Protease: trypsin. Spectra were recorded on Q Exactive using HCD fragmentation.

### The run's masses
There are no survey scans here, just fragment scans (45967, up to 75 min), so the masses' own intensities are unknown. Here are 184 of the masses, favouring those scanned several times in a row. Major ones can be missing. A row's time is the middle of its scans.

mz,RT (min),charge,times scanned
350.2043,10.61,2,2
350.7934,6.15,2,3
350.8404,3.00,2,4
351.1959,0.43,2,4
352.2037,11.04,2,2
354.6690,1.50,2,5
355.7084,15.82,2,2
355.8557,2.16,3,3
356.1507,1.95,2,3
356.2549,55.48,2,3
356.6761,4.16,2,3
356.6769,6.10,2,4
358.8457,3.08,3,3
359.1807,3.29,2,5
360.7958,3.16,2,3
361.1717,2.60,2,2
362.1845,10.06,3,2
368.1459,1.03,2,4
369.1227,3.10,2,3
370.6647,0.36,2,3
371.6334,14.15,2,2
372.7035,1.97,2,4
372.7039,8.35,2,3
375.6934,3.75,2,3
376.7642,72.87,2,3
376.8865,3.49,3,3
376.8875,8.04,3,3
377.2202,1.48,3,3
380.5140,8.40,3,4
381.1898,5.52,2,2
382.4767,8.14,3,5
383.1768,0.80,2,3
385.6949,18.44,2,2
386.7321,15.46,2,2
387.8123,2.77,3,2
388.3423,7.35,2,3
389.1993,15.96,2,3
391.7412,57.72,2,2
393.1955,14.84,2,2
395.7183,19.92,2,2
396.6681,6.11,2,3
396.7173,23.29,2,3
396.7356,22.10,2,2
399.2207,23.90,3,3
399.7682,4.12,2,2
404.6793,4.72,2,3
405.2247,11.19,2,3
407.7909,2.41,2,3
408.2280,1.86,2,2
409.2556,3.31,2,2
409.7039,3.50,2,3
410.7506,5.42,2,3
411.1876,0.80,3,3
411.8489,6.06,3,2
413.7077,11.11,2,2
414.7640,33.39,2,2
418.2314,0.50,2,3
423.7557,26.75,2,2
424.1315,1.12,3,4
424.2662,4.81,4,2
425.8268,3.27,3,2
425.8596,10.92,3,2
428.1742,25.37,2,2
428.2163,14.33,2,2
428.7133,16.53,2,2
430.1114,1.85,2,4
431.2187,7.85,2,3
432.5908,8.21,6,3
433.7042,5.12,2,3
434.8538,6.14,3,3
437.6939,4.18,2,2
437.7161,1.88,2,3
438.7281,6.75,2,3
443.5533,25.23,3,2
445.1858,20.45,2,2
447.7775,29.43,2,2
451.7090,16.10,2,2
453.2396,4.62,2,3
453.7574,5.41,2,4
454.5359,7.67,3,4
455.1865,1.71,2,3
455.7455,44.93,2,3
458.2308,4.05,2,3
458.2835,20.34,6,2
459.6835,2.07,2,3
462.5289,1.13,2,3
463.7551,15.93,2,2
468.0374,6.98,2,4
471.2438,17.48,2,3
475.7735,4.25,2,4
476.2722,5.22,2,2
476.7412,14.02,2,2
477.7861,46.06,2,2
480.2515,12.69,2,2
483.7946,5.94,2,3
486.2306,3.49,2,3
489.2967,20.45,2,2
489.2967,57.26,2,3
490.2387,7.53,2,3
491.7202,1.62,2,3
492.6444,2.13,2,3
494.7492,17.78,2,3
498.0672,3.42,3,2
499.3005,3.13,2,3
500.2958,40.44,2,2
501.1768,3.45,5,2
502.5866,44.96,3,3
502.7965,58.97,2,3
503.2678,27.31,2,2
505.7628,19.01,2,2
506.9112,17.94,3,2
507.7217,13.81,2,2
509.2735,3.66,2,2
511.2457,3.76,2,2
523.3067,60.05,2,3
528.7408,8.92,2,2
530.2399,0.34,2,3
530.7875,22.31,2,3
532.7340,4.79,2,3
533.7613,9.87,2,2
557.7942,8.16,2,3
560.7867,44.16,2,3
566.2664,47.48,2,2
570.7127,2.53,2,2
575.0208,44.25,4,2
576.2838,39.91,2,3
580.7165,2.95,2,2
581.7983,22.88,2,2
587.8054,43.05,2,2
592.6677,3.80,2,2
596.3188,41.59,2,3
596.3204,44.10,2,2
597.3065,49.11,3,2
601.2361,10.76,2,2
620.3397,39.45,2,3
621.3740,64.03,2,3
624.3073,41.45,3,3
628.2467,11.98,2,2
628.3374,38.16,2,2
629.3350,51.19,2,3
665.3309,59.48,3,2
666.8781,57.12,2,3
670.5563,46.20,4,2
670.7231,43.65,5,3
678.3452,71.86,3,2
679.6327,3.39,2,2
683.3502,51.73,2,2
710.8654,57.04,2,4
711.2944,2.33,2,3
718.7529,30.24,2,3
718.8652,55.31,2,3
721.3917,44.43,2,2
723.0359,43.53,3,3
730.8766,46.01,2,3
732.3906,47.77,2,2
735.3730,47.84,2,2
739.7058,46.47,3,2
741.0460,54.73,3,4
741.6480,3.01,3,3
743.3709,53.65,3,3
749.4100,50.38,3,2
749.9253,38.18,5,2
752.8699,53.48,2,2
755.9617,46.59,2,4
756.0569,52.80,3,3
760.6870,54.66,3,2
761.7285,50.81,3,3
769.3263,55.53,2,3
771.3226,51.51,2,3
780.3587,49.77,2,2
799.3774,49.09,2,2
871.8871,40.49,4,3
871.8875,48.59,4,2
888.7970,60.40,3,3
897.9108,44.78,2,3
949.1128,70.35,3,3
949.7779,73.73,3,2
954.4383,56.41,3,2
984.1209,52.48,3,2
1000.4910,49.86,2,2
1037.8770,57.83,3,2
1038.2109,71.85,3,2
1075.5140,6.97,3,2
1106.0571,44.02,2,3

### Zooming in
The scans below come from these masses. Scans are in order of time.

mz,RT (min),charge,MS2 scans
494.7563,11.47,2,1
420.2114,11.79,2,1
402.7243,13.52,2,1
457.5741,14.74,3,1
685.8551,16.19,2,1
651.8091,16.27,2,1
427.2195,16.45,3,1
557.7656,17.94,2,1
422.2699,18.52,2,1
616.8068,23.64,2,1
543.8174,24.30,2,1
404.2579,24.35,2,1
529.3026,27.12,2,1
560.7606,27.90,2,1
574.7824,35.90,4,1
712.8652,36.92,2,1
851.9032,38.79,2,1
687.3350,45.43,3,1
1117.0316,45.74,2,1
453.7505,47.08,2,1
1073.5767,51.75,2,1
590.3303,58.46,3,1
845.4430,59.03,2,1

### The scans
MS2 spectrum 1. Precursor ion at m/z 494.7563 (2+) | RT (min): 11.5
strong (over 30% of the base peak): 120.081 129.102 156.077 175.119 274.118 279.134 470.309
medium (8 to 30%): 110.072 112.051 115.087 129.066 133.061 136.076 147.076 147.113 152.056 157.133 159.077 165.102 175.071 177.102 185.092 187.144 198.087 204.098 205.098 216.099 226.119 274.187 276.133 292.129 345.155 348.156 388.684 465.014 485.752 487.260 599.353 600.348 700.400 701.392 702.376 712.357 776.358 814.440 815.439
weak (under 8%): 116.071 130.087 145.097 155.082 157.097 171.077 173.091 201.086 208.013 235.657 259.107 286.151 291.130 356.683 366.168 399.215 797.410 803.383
Peak labels:
ion	m/z
y1 +R	175.119
y2 +V	274.187
y4 +PV	470.309
y4^2	235.657
y5 +E	599.353
y6 +T	700.400
y7 +N	814.440
b2 +SS	175.071
y7-17	797.410
y7-17^2	399.215
a2	147.076
parent-18^2	485.752
Top candidate: SSNTEPVVR [near certain]

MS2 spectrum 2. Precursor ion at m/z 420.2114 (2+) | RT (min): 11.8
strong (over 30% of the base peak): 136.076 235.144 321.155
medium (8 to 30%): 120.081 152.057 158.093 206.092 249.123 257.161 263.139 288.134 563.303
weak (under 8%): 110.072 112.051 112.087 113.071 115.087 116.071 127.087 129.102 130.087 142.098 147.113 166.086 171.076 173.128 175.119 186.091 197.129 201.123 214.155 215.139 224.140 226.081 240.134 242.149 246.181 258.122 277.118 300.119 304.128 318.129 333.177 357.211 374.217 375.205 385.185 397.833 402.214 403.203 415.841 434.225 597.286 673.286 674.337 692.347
Peak labels:
ion	m/z
y1 +K	147.113
y2 +V	246.181
y5 +STE	563.303
y6 +E	692.347
b2 +FE	277.118
y1-18	129.102
y1-17	130.087
y3-18	357.211
y6-18	674.337
a2	249.123
immonium F	120.081
Top candidate: FESTEVK [very likely]

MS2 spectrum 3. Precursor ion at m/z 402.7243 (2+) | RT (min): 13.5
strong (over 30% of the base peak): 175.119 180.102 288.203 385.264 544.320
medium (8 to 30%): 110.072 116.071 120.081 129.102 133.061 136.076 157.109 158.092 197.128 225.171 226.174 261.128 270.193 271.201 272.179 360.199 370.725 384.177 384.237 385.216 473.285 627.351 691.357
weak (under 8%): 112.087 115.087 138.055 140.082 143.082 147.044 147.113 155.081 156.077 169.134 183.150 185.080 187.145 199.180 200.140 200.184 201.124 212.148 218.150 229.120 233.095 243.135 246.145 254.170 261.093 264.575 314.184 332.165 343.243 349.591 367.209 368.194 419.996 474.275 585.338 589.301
Peak labels:
ion	m/z
y1 +R	175.119
y3 +GQ	360.199
y4 +I	473.285
y5 +A	544.320
y6 +M(+15.99)	691.357
b2 +LM(+15.99)	261.128
b3 +A	332.165
y1-18	157.109
y1-17	158.092
b2-64	197.128
parent-64^2	370.725
immonium R-17	112.087
Top candidate: LM(+15.99)AIGQR [likely]

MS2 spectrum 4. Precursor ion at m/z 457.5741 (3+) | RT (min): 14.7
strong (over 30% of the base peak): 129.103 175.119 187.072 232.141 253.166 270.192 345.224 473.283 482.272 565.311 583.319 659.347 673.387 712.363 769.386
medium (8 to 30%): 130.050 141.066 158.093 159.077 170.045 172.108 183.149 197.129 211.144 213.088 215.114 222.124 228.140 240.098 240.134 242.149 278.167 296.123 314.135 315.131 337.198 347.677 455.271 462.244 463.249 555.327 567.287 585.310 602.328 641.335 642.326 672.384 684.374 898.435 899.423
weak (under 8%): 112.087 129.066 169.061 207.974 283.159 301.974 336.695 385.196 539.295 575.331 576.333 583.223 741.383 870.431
Peak labels:
ion	m/z
y1 +R	175.119
y2 +G	232.141
y3 +L	345.224
y4 +Q	473.283
y5 +E	602.328
y6 +G	659.347
b2 +IR	270.192
b4 +PD	482.272
b5 +T	583.319
b6 +E	712.363
b7 +G	769.386
b7^2	385.196
b8 +E	898.435
y1-17	158.093
y2-17	215.114
y4-18	455.271
y6-18	641.335
y6-17	642.326
b2-17	253.166
b5-18	565.311
b5-18^2	283.159
b6-18^2	347.677
a5	555.327
a8	870.431
int. EG-28	159.077
int. EG-18	169.061
int. EG	187.072
int. PD	213.088
int. QL	242.149
int. PDT-18	296.123
int. PDT	314.135
int. GEQ	315.131
immonium R-17	112.087
Top candidate: IRPDTEGEQLGR [near certain]

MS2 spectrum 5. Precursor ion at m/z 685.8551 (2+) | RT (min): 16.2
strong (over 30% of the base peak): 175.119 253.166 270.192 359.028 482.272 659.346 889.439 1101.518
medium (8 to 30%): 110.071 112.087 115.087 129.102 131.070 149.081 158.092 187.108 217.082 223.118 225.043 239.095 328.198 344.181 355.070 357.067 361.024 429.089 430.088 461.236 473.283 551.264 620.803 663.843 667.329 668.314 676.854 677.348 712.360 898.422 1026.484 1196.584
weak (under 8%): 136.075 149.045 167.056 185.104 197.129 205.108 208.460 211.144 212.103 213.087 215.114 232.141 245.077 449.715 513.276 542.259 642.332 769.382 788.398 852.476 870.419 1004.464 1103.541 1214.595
Same neutral mass as scan 4, in a different charge state. Recurring here: that scan's b4, b6, b7, b8, y1, y2, y4 and y6.
Peak labels:
ion	m/z
y1 +R	175.119
y2 +G	232.141
y4 +QL	473.283
y6 +GE	659.346
y7 +E	788.398
y8 +T	889.439
y9 +D	1004.464
y10 +P	1101.518
y10^2	551.264
b2 +IR	270.192
b4 +PD	482.272
b6 +TE	712.360
b7 +G	769.382
b8 +E	898.422
b8^2	449.715
b9 +Q	1026.484
b11 +LG	1196.584
y1-17	158.092
y2-17	215.114
y3-17	328.198
y10-18^2	542.259
y11-17^2	620.803
b2-17	253.166
parent-18^2	676.854
parent-17^2	677.348
int. PD	213.087
int. DT	217.082
immonium R-17	112.087
Top candidate: IRPDTEGEQLGR [near certain]

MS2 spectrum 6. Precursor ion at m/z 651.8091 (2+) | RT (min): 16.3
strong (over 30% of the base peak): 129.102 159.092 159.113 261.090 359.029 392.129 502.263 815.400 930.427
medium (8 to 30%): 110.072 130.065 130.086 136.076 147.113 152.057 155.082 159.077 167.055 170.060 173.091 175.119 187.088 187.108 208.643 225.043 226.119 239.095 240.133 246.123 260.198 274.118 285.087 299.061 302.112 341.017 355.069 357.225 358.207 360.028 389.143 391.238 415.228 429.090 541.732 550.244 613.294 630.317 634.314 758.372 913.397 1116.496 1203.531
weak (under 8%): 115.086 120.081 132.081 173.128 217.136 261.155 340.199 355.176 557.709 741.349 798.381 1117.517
Peak labels:
ion	m/z
y1 +K	147.113
y2 +N	261.155
y3 +P	358.207
y4 +G	415.228
y5 +S	502.263
y6 +Q	630.317
y7 +Q	758.372
y8 +G	815.400
y9 +D	930.427
y10 +W	1116.496
y11 +S	1203.531
b2 +VS	187.108
y1-18	129.102
y1-17	130.086
y3-18	340.199
y6-17	613.294
y7-17	741.349
y8-17	798.381
y9-17	913.397
y10-17^2	550.244
b3-18	355.176
a2	159.113
int. GP	155.082
int. SW-28	246.123
int. SW	274.118
int. WD	302.112
int. SWD	389.143
immonium W	159.092
Top candidate: VSWDGQQSGPNK [near certain]

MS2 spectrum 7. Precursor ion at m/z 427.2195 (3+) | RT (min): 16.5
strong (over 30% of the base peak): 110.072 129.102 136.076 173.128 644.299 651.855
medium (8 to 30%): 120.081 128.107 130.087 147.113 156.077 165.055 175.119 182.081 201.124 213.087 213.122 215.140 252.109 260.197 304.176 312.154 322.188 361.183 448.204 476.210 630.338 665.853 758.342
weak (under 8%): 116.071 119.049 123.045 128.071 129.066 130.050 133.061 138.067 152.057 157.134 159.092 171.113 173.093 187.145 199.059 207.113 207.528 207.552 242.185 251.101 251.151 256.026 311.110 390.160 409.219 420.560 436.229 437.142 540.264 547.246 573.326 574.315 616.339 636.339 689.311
Peak labels:
ion	m/z
y1 +R	175.119
y3 +GE	361.183
y4 +N(+0.98)	476.210
y5 +A	547.246
y6 +P	644.299
y7 +N	758.342
y8^2 +H	448.204
y10^2 +AI	540.264
b2 +SI	201.124
b6	636.339
a2	173.128
int. AIH	322.188
int. AIHN	436.229
immonium H	110.072
Top candidate: SIAIHNPAN(+0.98)GER [near certain]

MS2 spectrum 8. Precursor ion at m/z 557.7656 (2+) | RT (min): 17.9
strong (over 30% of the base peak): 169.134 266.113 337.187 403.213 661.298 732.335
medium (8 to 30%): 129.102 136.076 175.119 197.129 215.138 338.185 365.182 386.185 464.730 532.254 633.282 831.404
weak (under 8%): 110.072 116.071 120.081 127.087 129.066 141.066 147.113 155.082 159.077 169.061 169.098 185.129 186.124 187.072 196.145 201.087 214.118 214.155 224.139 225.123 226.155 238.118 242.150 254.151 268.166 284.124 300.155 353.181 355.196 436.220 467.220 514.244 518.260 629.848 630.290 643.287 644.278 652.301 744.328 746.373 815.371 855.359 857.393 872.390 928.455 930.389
Peak labels:
ion	m/z
y1 +R	175.119
y3 +PM	403.213
y4 +E	532.254
y5 +E	661.298
y6 +A	732.335
y7 +V	831.404
y8 +P	928.455
y8^2	464.730
b2 +EG	187.072
b3 +P	284.124
y3-17	386.185
y4-18	514.244
y5-18	643.287
b2-18	169.061
b3-18	266.113
b4-18	365.182
b5-18	436.220
a2	159.077
int. GP-28	127.087
int. GP	155.082
int. PV-28	169.134
int. PV	197.129
int. AE	201.087
int. GPV	254.151
int. PVA	268.166
int. VAE	300.155
Top candidate: EGPVAEEPMR [near certain]

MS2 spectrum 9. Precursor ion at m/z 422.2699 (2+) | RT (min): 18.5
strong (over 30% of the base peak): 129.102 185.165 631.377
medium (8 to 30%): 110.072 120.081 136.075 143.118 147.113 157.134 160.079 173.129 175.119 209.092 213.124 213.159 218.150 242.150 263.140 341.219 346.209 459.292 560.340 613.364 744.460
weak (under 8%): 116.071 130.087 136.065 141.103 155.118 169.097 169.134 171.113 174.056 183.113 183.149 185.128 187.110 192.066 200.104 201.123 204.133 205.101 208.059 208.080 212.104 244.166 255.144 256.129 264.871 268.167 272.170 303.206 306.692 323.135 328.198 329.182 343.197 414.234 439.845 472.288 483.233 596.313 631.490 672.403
Peak labels:
ion	m/z
y1 +K	147.113
y2 +A	218.150
y3 +Q	346.209
y4 +L	459.292
y5 +T	560.340
y6 +A	631.377
y7 +I	744.460
b2 +VI	213.159
y1-18	129.102
y1-17	130.087
y2-17	201.123
y3-18	328.198
y3-17	329.182
y6-18	613.364
a2	185.165
int. IA-28	157.134
int. IA	185.128
int. QA	200.104
int. LQ	242.150
int. TLQ	343.197
int. ATLQ	414.234
Top candidate: VIATLQAK [near certain]

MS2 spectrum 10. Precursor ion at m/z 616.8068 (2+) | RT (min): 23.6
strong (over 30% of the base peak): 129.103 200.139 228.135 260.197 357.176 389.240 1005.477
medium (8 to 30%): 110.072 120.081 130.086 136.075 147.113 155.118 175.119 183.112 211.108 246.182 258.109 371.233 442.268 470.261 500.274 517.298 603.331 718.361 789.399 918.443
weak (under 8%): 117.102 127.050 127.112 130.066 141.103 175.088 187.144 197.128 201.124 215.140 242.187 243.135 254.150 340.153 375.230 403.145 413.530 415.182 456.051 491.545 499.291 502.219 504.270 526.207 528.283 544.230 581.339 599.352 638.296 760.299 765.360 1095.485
Peak labels:
ion	m/z
y1 +K	147.113
y2 +V	246.182
y3 +E	375.230
y4 +E	504.270
y5 +V	603.331
y6 +D	718.361
y7 +A	789.399
y8 +E	918.443
y9 +S	1005.477
b2 +NL	228.135
y1-18	129.103
y1-17	130.086
b2-17	211.108
a2	200.139
int. SEAD	403.145
int. EADV	415.182
Top candidate: NLSEADVEEVK [near certain]

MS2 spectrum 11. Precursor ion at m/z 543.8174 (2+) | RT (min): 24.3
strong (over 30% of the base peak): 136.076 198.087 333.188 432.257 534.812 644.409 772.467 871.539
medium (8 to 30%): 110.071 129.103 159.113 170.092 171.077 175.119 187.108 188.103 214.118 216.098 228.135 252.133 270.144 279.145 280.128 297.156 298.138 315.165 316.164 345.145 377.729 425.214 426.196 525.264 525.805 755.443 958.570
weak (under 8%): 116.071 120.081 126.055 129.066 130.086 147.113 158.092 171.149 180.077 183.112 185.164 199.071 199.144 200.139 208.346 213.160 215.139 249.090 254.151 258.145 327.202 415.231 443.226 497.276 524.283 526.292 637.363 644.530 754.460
Peak labels:
ion	m/z
y1 +R	175.119
y3 +GT	333.188
y4 +V	432.257
y6 +VI	644.409
y7 +Q	772.467
y8 +V	871.539
y9 +S	958.570
b2 +QS	216.098
b3 +V	315.165
b4 +Q	443.226
y1-17	158.092
y3-17	316.164
y4-17	415.231
y7-17	755.443
y7-18^2	377.729
b2-18	198.087
b2-17	199.071
b3-18	297.156
b3-17	298.138
b4-18	425.214
b4-17	426.196
b5-18	524.283
b5-17	525.264
b6-18	637.363
a2	188.103
parent-18^2	534.812
int. SV-28	159.113
int. VI-28	185.164
int. SV	187.108
int. VQ-28	200.139
int. VI	213.160
int. VQ	228.135
int. VGT	258.145
int. VQV	327.202
Top candidate: QSVQVIVGTR [near certain]

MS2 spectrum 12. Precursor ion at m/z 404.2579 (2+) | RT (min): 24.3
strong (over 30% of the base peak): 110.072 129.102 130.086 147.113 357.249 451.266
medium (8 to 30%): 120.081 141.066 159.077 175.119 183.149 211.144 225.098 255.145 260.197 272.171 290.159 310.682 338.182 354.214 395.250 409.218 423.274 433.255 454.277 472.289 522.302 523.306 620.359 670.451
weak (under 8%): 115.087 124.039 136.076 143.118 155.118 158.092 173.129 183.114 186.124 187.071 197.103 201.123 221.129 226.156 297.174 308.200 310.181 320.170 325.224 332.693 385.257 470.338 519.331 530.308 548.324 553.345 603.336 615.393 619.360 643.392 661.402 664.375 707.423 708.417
Peak labels:
ion	m/z
y1 +K	147.113
y2 +L	260.197
y3 +P	357.249
y4 +L	470.338
y6 +SL	670.451
b2 +HS	225.098
b3 +L	338.182
b4 +L	451.266
b5 +P	548.324
b6 +L	661.402
y1-18	129.102
y1-17	130.086
b3-18	320.170
b4-18	433.255
b5-18	530.308
b6-18	643.392
a2	197.103
a4	423.274
parent-18^2	395.250
int. SL-28	173.129
int. SL-18	183.114
int. LP-28	183.149
int. SL	201.123
int. LP	211.144
immonium H	110.072
Top candidate: HSLLPLK [near certain]

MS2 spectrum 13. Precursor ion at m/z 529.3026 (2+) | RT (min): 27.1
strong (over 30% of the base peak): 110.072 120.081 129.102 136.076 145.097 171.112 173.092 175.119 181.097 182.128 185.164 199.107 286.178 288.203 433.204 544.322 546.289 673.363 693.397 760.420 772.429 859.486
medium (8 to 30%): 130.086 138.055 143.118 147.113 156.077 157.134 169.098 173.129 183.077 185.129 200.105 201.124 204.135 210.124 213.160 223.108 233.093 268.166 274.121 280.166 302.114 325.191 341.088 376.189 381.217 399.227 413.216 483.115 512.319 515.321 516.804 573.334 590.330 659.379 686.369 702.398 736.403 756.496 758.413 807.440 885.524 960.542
Peak labels:
ion	m/z
y1 +K	147.113
y2 +G	204.135
y4 +GD	376.189
y5 +G	433.204
y6 +I	546.289
y7 +I	659.379
y8 +T	760.420
y9 +V	859.486
y10 +T	960.542
b2 +PT	199.107
b4 +VT	399.227
y1-18	129.102
y1-17	130.086
b2-18	181.097
b3-18	280.166
b4-18	381.217
a2	171.112
Top candidate: PTVTIIGGDGK [near certain]

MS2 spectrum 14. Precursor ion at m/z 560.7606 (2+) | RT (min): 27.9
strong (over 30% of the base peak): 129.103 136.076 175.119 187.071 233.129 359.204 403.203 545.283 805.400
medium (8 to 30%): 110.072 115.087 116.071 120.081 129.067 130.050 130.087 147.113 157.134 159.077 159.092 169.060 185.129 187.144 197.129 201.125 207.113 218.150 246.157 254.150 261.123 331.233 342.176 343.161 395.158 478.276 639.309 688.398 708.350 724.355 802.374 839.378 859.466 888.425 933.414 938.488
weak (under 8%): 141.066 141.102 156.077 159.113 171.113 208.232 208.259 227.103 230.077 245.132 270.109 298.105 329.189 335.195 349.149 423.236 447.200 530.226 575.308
Peak labels:
ion	m/z
y1 +R	175.119
y3 +PS	359.204
y4 +W	545.283
y5 +Y	708.350
y6 +P	805.400
y6^2	403.203
b2 +EG	187.071
y3-17	342.176
b2-18	169.060
b3-18	298.105
b4-18	395.158
a2	159.077
int. EP	227.103
int. PY-28	233.129
int. PY	261.123
int. PYW	447.200
immonium Y	136.076
immonium W	159.092
Top candidate: EGEPYWPSR [very likely]

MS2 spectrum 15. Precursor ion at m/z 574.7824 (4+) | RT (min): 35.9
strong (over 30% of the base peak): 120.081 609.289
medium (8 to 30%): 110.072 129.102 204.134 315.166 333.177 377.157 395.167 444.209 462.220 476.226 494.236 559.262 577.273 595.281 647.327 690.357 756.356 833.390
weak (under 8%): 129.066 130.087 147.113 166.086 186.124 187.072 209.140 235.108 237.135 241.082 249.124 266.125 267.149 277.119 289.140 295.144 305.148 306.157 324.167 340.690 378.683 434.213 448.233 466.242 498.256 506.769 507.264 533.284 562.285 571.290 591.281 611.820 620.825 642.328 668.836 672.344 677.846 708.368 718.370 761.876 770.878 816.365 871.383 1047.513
Peak labels:
ion	m/z
y1 +K	147.113
y2 +G	204.134
y3 +E	333.177
y4 +E	462.220
y5 +F	609.289
y5^2	305.148
y6 +F	756.356
y6^2	378.683
y7 +D	871.383
b3 +EQH	395.167
b4 +V	494.236
b5 +T	595.281
b6 +I	708.368
b9^2 +PAH	507.264
b10^2 +Q	571.290
b11^2 +V	620.825
b12^2 +N	677.846
b14^2 +AD	770.878
y1-18	129.102
y1-17	130.087
y2-18	186.124
y3-18	315.166
y4-18	444.209
y5-18	591.281
b2-17	241.082
b3-18	377.157
b4-18	476.226
b5-18	577.273
b5-18^2	289.140
b6-18	690.357
b9-18^2	498.256
b10-18^2	562.285
b11-18^2	611.820
b12-18^2	668.836
b14-18^2	761.876
a4	466.242
int. AD	187.072
int. HV-28	209.140
int. HV	237.135
int. FE-28	249.124
int. QH	266.125
int. FF-28	267.149
int. FE	277.119
int. FF	295.144
int. PAH	306.157
int. PAHQ	434.213
int. PAHQV	533.284
int. PAHQVN	647.327
immonium H	110.072
immonium F	120.081
Top candidate: EQHVTIPAHQVNADFFEEGK [near certain]

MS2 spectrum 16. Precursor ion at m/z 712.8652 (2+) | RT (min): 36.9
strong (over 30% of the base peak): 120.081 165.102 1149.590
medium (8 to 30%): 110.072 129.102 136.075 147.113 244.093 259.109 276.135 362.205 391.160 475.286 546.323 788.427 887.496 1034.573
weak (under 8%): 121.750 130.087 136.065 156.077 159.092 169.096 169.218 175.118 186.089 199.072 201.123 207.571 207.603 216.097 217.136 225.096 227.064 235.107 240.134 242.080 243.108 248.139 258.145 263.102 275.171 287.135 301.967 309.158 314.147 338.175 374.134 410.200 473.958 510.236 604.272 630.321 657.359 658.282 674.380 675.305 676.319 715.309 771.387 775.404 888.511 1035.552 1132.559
Peak labels:
ion	m/z
y1 +K	147.113
y2 +Q	275.171
y3 +S	362.205
y4 +I	475.286
y5 +A	546.323
y6 +Q	674.380
y7 +N	788.427
y8 +V	887.496
y9 +F	1034.573
y10 +D	1149.590
b2 +FQ	276.135
b3 +D	391.160
y1-18	129.102
y1-17	130.087
y2-17	258.145
y6-17	657.359
y7-17	771.387
y11-18^2	630.321
b2-17	259.109
b3-17	374.134
b10-18	1132.559
a2	248.139
int. IS	201.123
int. SQ	216.097
int. DF-28	235.107
int. NQ	243.108
int. QD	244.093
int. DF	263.102
int. NQA	314.147
immonium F	120.081
Top candidate: FQDFVNQAISQK [near certain]

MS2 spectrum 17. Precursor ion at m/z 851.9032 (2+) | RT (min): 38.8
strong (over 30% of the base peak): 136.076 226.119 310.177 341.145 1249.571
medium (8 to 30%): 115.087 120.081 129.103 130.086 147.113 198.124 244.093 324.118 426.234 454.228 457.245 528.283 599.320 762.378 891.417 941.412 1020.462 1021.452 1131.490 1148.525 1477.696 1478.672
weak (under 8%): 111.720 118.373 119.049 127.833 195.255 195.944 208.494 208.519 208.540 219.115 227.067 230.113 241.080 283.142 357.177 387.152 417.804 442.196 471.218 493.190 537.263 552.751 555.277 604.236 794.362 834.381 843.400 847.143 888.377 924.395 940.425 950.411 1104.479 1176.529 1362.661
Peak labels:
ion	m/z
y1 +K	147.113
y2 +Y	310.177
y3 +F	457.245
y4 +A	528.283
y5 +A	599.320
y6 +Y	762.378
y7 +E	891.417
y8 +E	1020.462
y9 +Q	1148.525
y10 +T	1249.571
y11 +I	1362.661
y12 +D	1477.696
b2 +PQ	226.119
b3 +D	341.145
b4 +I	454.228
b5 +T	555.277
b8 +QEE	941.412
b9 +Y	1104.479
y1-18	129.103
y1-17	130.086
y9-17	1131.490
b3-17	324.118
b5-18	537.263
b7-18	794.362
b8-17	924.395
a2	198.124
a4	426.234
parent-17^2	843.400
int. AF	219.115
int. TQ	230.113
int. QD	244.093
int. QDI	357.177
int. QEE	387.152
int. EEYA	493.190
immonium F	120.081
immonium Y	136.076
Top candidate: PQDITQEEYAAFYK [near certain]

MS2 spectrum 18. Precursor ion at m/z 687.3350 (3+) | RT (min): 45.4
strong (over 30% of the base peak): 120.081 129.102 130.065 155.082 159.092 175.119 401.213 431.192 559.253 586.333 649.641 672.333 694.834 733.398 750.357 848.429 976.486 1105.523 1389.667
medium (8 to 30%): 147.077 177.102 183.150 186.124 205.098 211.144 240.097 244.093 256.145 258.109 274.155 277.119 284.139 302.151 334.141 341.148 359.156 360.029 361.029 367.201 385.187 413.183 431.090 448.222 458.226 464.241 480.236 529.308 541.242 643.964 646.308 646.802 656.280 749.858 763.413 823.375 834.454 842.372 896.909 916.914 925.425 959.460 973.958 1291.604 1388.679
Peak labels:
ion	m/z
y1 +R	175.119
y3 +PE	401.213
y4 +K	529.308
y5 +G	586.333
y6 +F	733.398
y6^2	367.201
y7 +D	848.429
y8 +Q	976.486
y9 +E	1105.523
y10 +W	1291.604
y10^2	646.308
y11 +P	1388.679
y11^2	694.834
y13^2 +EQ	823.375
y14^2 +F	896.909
y15^2 +G	925.425
y16^2 +P	973.958
y16^3	649.641
b2 +IP	211.144
b6	672.333
y8-17	959.460
y8-17^2	480.236
y12-18^2	749.858
y12-17^2	750.357
y15-17^2	916.914
a2	183.150
int. PG	155.082
int. GF-28	177.102
int. GK	186.124
int. GF	205.098
int. EQ-18	240.097
int. QD	244.093
int. PW-28	256.145
int. EQ	258.109
int. FE	277.119
int. PW	284.139
int. PGF	302.151
int. GFE	334.141
int. PWE	413.183
int. PGFE	431.192
int. DFGK	448.222
int. EQPW	541.242
int. PGFEQ	559.253
immonium F	120.081
immonium W	159.092
Top candidate: IPGFEQPWEQDFGKPER [near certain]

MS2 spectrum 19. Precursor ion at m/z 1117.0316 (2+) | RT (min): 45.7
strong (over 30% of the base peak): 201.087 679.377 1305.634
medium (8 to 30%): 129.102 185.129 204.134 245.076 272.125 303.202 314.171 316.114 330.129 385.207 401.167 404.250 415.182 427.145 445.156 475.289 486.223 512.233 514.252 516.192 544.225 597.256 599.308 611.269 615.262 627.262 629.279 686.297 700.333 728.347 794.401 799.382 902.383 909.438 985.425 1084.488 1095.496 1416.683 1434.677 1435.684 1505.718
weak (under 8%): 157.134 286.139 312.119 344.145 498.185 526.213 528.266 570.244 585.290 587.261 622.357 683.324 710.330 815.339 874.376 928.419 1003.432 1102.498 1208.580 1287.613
Peak labels:
ion	m/z
y2 +GK	204.134
y3 +V	303.202
y4 +T	404.250
y5 +A	475.289
y6 +F	622.357
y7 +G	679.377
y8 +D	794.401
y9 +D	909.438
y11 +GE	1095.496
y12 +L	1208.580
y13 +P	1305.634
y14 +E	1434.677
y15 +A	1505.718
b2 +IA	185.129
b3 +E	314.171
b4 +A	385.207
b5 +E	514.252
b6 +D	629.279
b7 +V	728.347
b8 +A	799.382
b9 +E	928.419
y1-18	129.102
y13-18	1287.613
b6-18	611.269
b7-18	710.330
a2	157.134
int. AE	201.087
int. ED	245.076
int. AEA	272.125
int. DVA	286.139
int. EAE-18	312.119
int. AED	316.114
int. EAE	330.129
int. EDV	344.145
int. AEAE	401.167
int. AEDV	415.182
int. EAED	445.156
int. PLGED	512.233
int. PLGEDD	627.262
y14 iso1	1435.684
Top candidate: IAEAEDVAEPLGEDDGFATVGK [near certain]

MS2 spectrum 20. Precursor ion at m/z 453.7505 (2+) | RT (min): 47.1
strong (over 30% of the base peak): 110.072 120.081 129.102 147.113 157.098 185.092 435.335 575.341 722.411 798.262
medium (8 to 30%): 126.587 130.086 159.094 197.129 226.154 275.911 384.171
Peak labels: no assignments
Top candidate: no confident match

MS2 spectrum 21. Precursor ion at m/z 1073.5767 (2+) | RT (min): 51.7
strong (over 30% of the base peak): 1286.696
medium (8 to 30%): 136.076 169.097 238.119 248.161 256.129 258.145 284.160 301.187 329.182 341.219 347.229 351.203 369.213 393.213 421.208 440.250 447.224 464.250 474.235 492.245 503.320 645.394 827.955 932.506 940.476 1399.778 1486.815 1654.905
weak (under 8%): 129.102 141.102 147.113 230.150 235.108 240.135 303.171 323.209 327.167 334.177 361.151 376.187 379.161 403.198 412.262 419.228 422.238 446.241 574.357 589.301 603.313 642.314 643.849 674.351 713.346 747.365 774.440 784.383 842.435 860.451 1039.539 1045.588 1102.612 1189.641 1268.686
Peak labels:
ion	m/z
y1 +K	147.113
y2 +T	248.161
y3 +V	347.229
y5 +GV	503.320
y6 +A	574.357
y7 +A	645.394
y8 +E	774.440
y10 +GT	932.506
y11 +L	1045.588
y12 +G	1102.612
y13 +S	1189.641
y14 +P	1286.696
y14^2	643.849
y15 +L	1399.778
y16 +S	1486.815
y18 +PA	1654.905
y18^2	827.955
b3 +SGL	258.145
b4 +Y	421.208
b5 +A	492.245
b6 +P	589.301
b8 +AS	747.365
b9 +L	860.451
y1-18	129.102
y14-18	1268.686
b3-18	240.135
b4-18	403.198
b5-18	474.235
b9-18	842.435
a3	230.150
a4	393.213
a5	464.250
int. AP-28	141.102
int. AP	169.097
int. YA	235.108
int. PAS-18	238.119
int. PAS	256.129
int. APAS	327.167
int. GLGT	329.182
int. GLY	334.177
int. PASL	369.213
immonium Y	136.076
Top candidate: SGLYAPASLPSGLGTEAAGVVTK [near certain]

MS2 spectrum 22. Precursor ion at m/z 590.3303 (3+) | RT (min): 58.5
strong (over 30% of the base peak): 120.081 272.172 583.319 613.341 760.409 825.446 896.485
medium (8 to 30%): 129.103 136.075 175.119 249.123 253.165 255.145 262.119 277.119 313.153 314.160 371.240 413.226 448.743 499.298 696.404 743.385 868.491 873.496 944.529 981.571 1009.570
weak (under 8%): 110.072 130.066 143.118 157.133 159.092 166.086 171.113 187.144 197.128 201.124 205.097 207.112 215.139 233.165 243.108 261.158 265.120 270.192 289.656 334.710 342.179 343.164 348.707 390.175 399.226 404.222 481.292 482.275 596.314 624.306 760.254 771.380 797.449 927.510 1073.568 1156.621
Peak labels:
ion	m/z
y1 +R	175.119
y2 +P	272.172
y3 +V	371.240
y4 +Q	499.298
y5 +N	613.341
y6 +F	760.409
y7 +L	873.496
y8 +A	944.529
y9 +E	1073.568
b2 +LR	270.192
b5 +PTD	583.319
b6 +I	696.404
b6^2	348.707
b7 +E	825.446
b7^2	413.226
b8 +A	896.485
b8^2	448.743
b9 +L	1009.570
y2-17	255.145
y4-17	482.275
y5-17	596.314
y6-17	743.385
y8-17	927.510
b2-17	253.165
b7-18^2	404.222
a7	797.449
a8	868.491
a9	981.571
int. VP	197.128
int. LF-28	233.165
int. NQ	243.108
int. LF	261.158
int. FN	262.119
int. NQV	342.179
int. FNQ	390.175
immonium F	120.081
Top candidate: LRPTDIEALFNQVPR [near certain]

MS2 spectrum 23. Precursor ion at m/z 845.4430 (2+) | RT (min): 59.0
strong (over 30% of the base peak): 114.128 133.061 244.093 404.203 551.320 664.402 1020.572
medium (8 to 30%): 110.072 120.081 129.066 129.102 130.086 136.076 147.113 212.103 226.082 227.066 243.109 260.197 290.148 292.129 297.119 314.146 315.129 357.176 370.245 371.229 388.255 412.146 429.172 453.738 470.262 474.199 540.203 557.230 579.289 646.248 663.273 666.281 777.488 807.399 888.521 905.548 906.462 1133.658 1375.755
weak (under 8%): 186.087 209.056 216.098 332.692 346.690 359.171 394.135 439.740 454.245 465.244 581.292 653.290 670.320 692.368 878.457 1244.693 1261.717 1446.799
Peak labels:
ion	m/z
y1 +K	147.113
y2 +I	260.197
y3 +Q	388.255
y4 +Y	551.320
y5 +L	664.402
y6 +L	777.488
y7 +Q	905.548
y8 +D	1020.572
y9 +L	1133.658
y10 +Q	1261.717
y11 +N	1375.755
y12 +A	1446.799
b2 +DQ	244.093
b3 +A	315.129
b4 +N	429.172
b5 +Q	557.230
b6 +L	670.320
y1-18	129.102
y1-17	130.086
y3-18	370.245
y3-17	371.229
y7-17	888.521
y10-17	1244.693
b2-18	226.082
b2-17	227.066
b3-18	297.119
b4-17	412.146
b5-17	540.203
b6-17	653.290
a2	216.098
int. AN	186.087
int. NQ	243.109
int. YQ	292.129
int. QAN	314.146
int. QLD	357.176
int. LDQL	470.262
immonium Y	136.076
Top candidate: DQANQLDQLLYQIK [near certain]

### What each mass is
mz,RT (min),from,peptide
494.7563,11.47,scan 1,SSNTEPVVR
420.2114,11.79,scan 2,FESTEVK
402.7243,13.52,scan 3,LM(+15.99)AIGQR (uncertain)
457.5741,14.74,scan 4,IRPDTEGEQLGR
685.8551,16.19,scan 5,IRPDTEGEQLGR
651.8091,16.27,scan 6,VSWDGQQSGPNK
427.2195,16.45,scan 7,SIAIHNPAN(+0.98)GER
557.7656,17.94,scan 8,EGPVAEEPMR
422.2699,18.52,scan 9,VIATLQAK
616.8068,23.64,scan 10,NLSEADVEEVK
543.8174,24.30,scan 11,QSVQVIVGTR
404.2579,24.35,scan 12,HSLLPLK
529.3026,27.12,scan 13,PTVTIIGGDGK
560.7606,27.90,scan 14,EGEPYWPSR
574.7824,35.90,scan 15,EQHVTIPAHQVNADFFEEGK
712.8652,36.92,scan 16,FQDFVNQAISQK
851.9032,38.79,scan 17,PQDITQEEYAAFYK
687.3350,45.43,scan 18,IPGFEQPWEQDFGKPER
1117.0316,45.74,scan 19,IAEAEDVAEPLGEDDGFATVGK
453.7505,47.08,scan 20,unknown
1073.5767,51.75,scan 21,SGLYAPASLPSGLGTEAAGVVTK
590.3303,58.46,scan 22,LRPTDIEALFNQVPR
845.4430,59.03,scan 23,DQANQLDQLLYQIK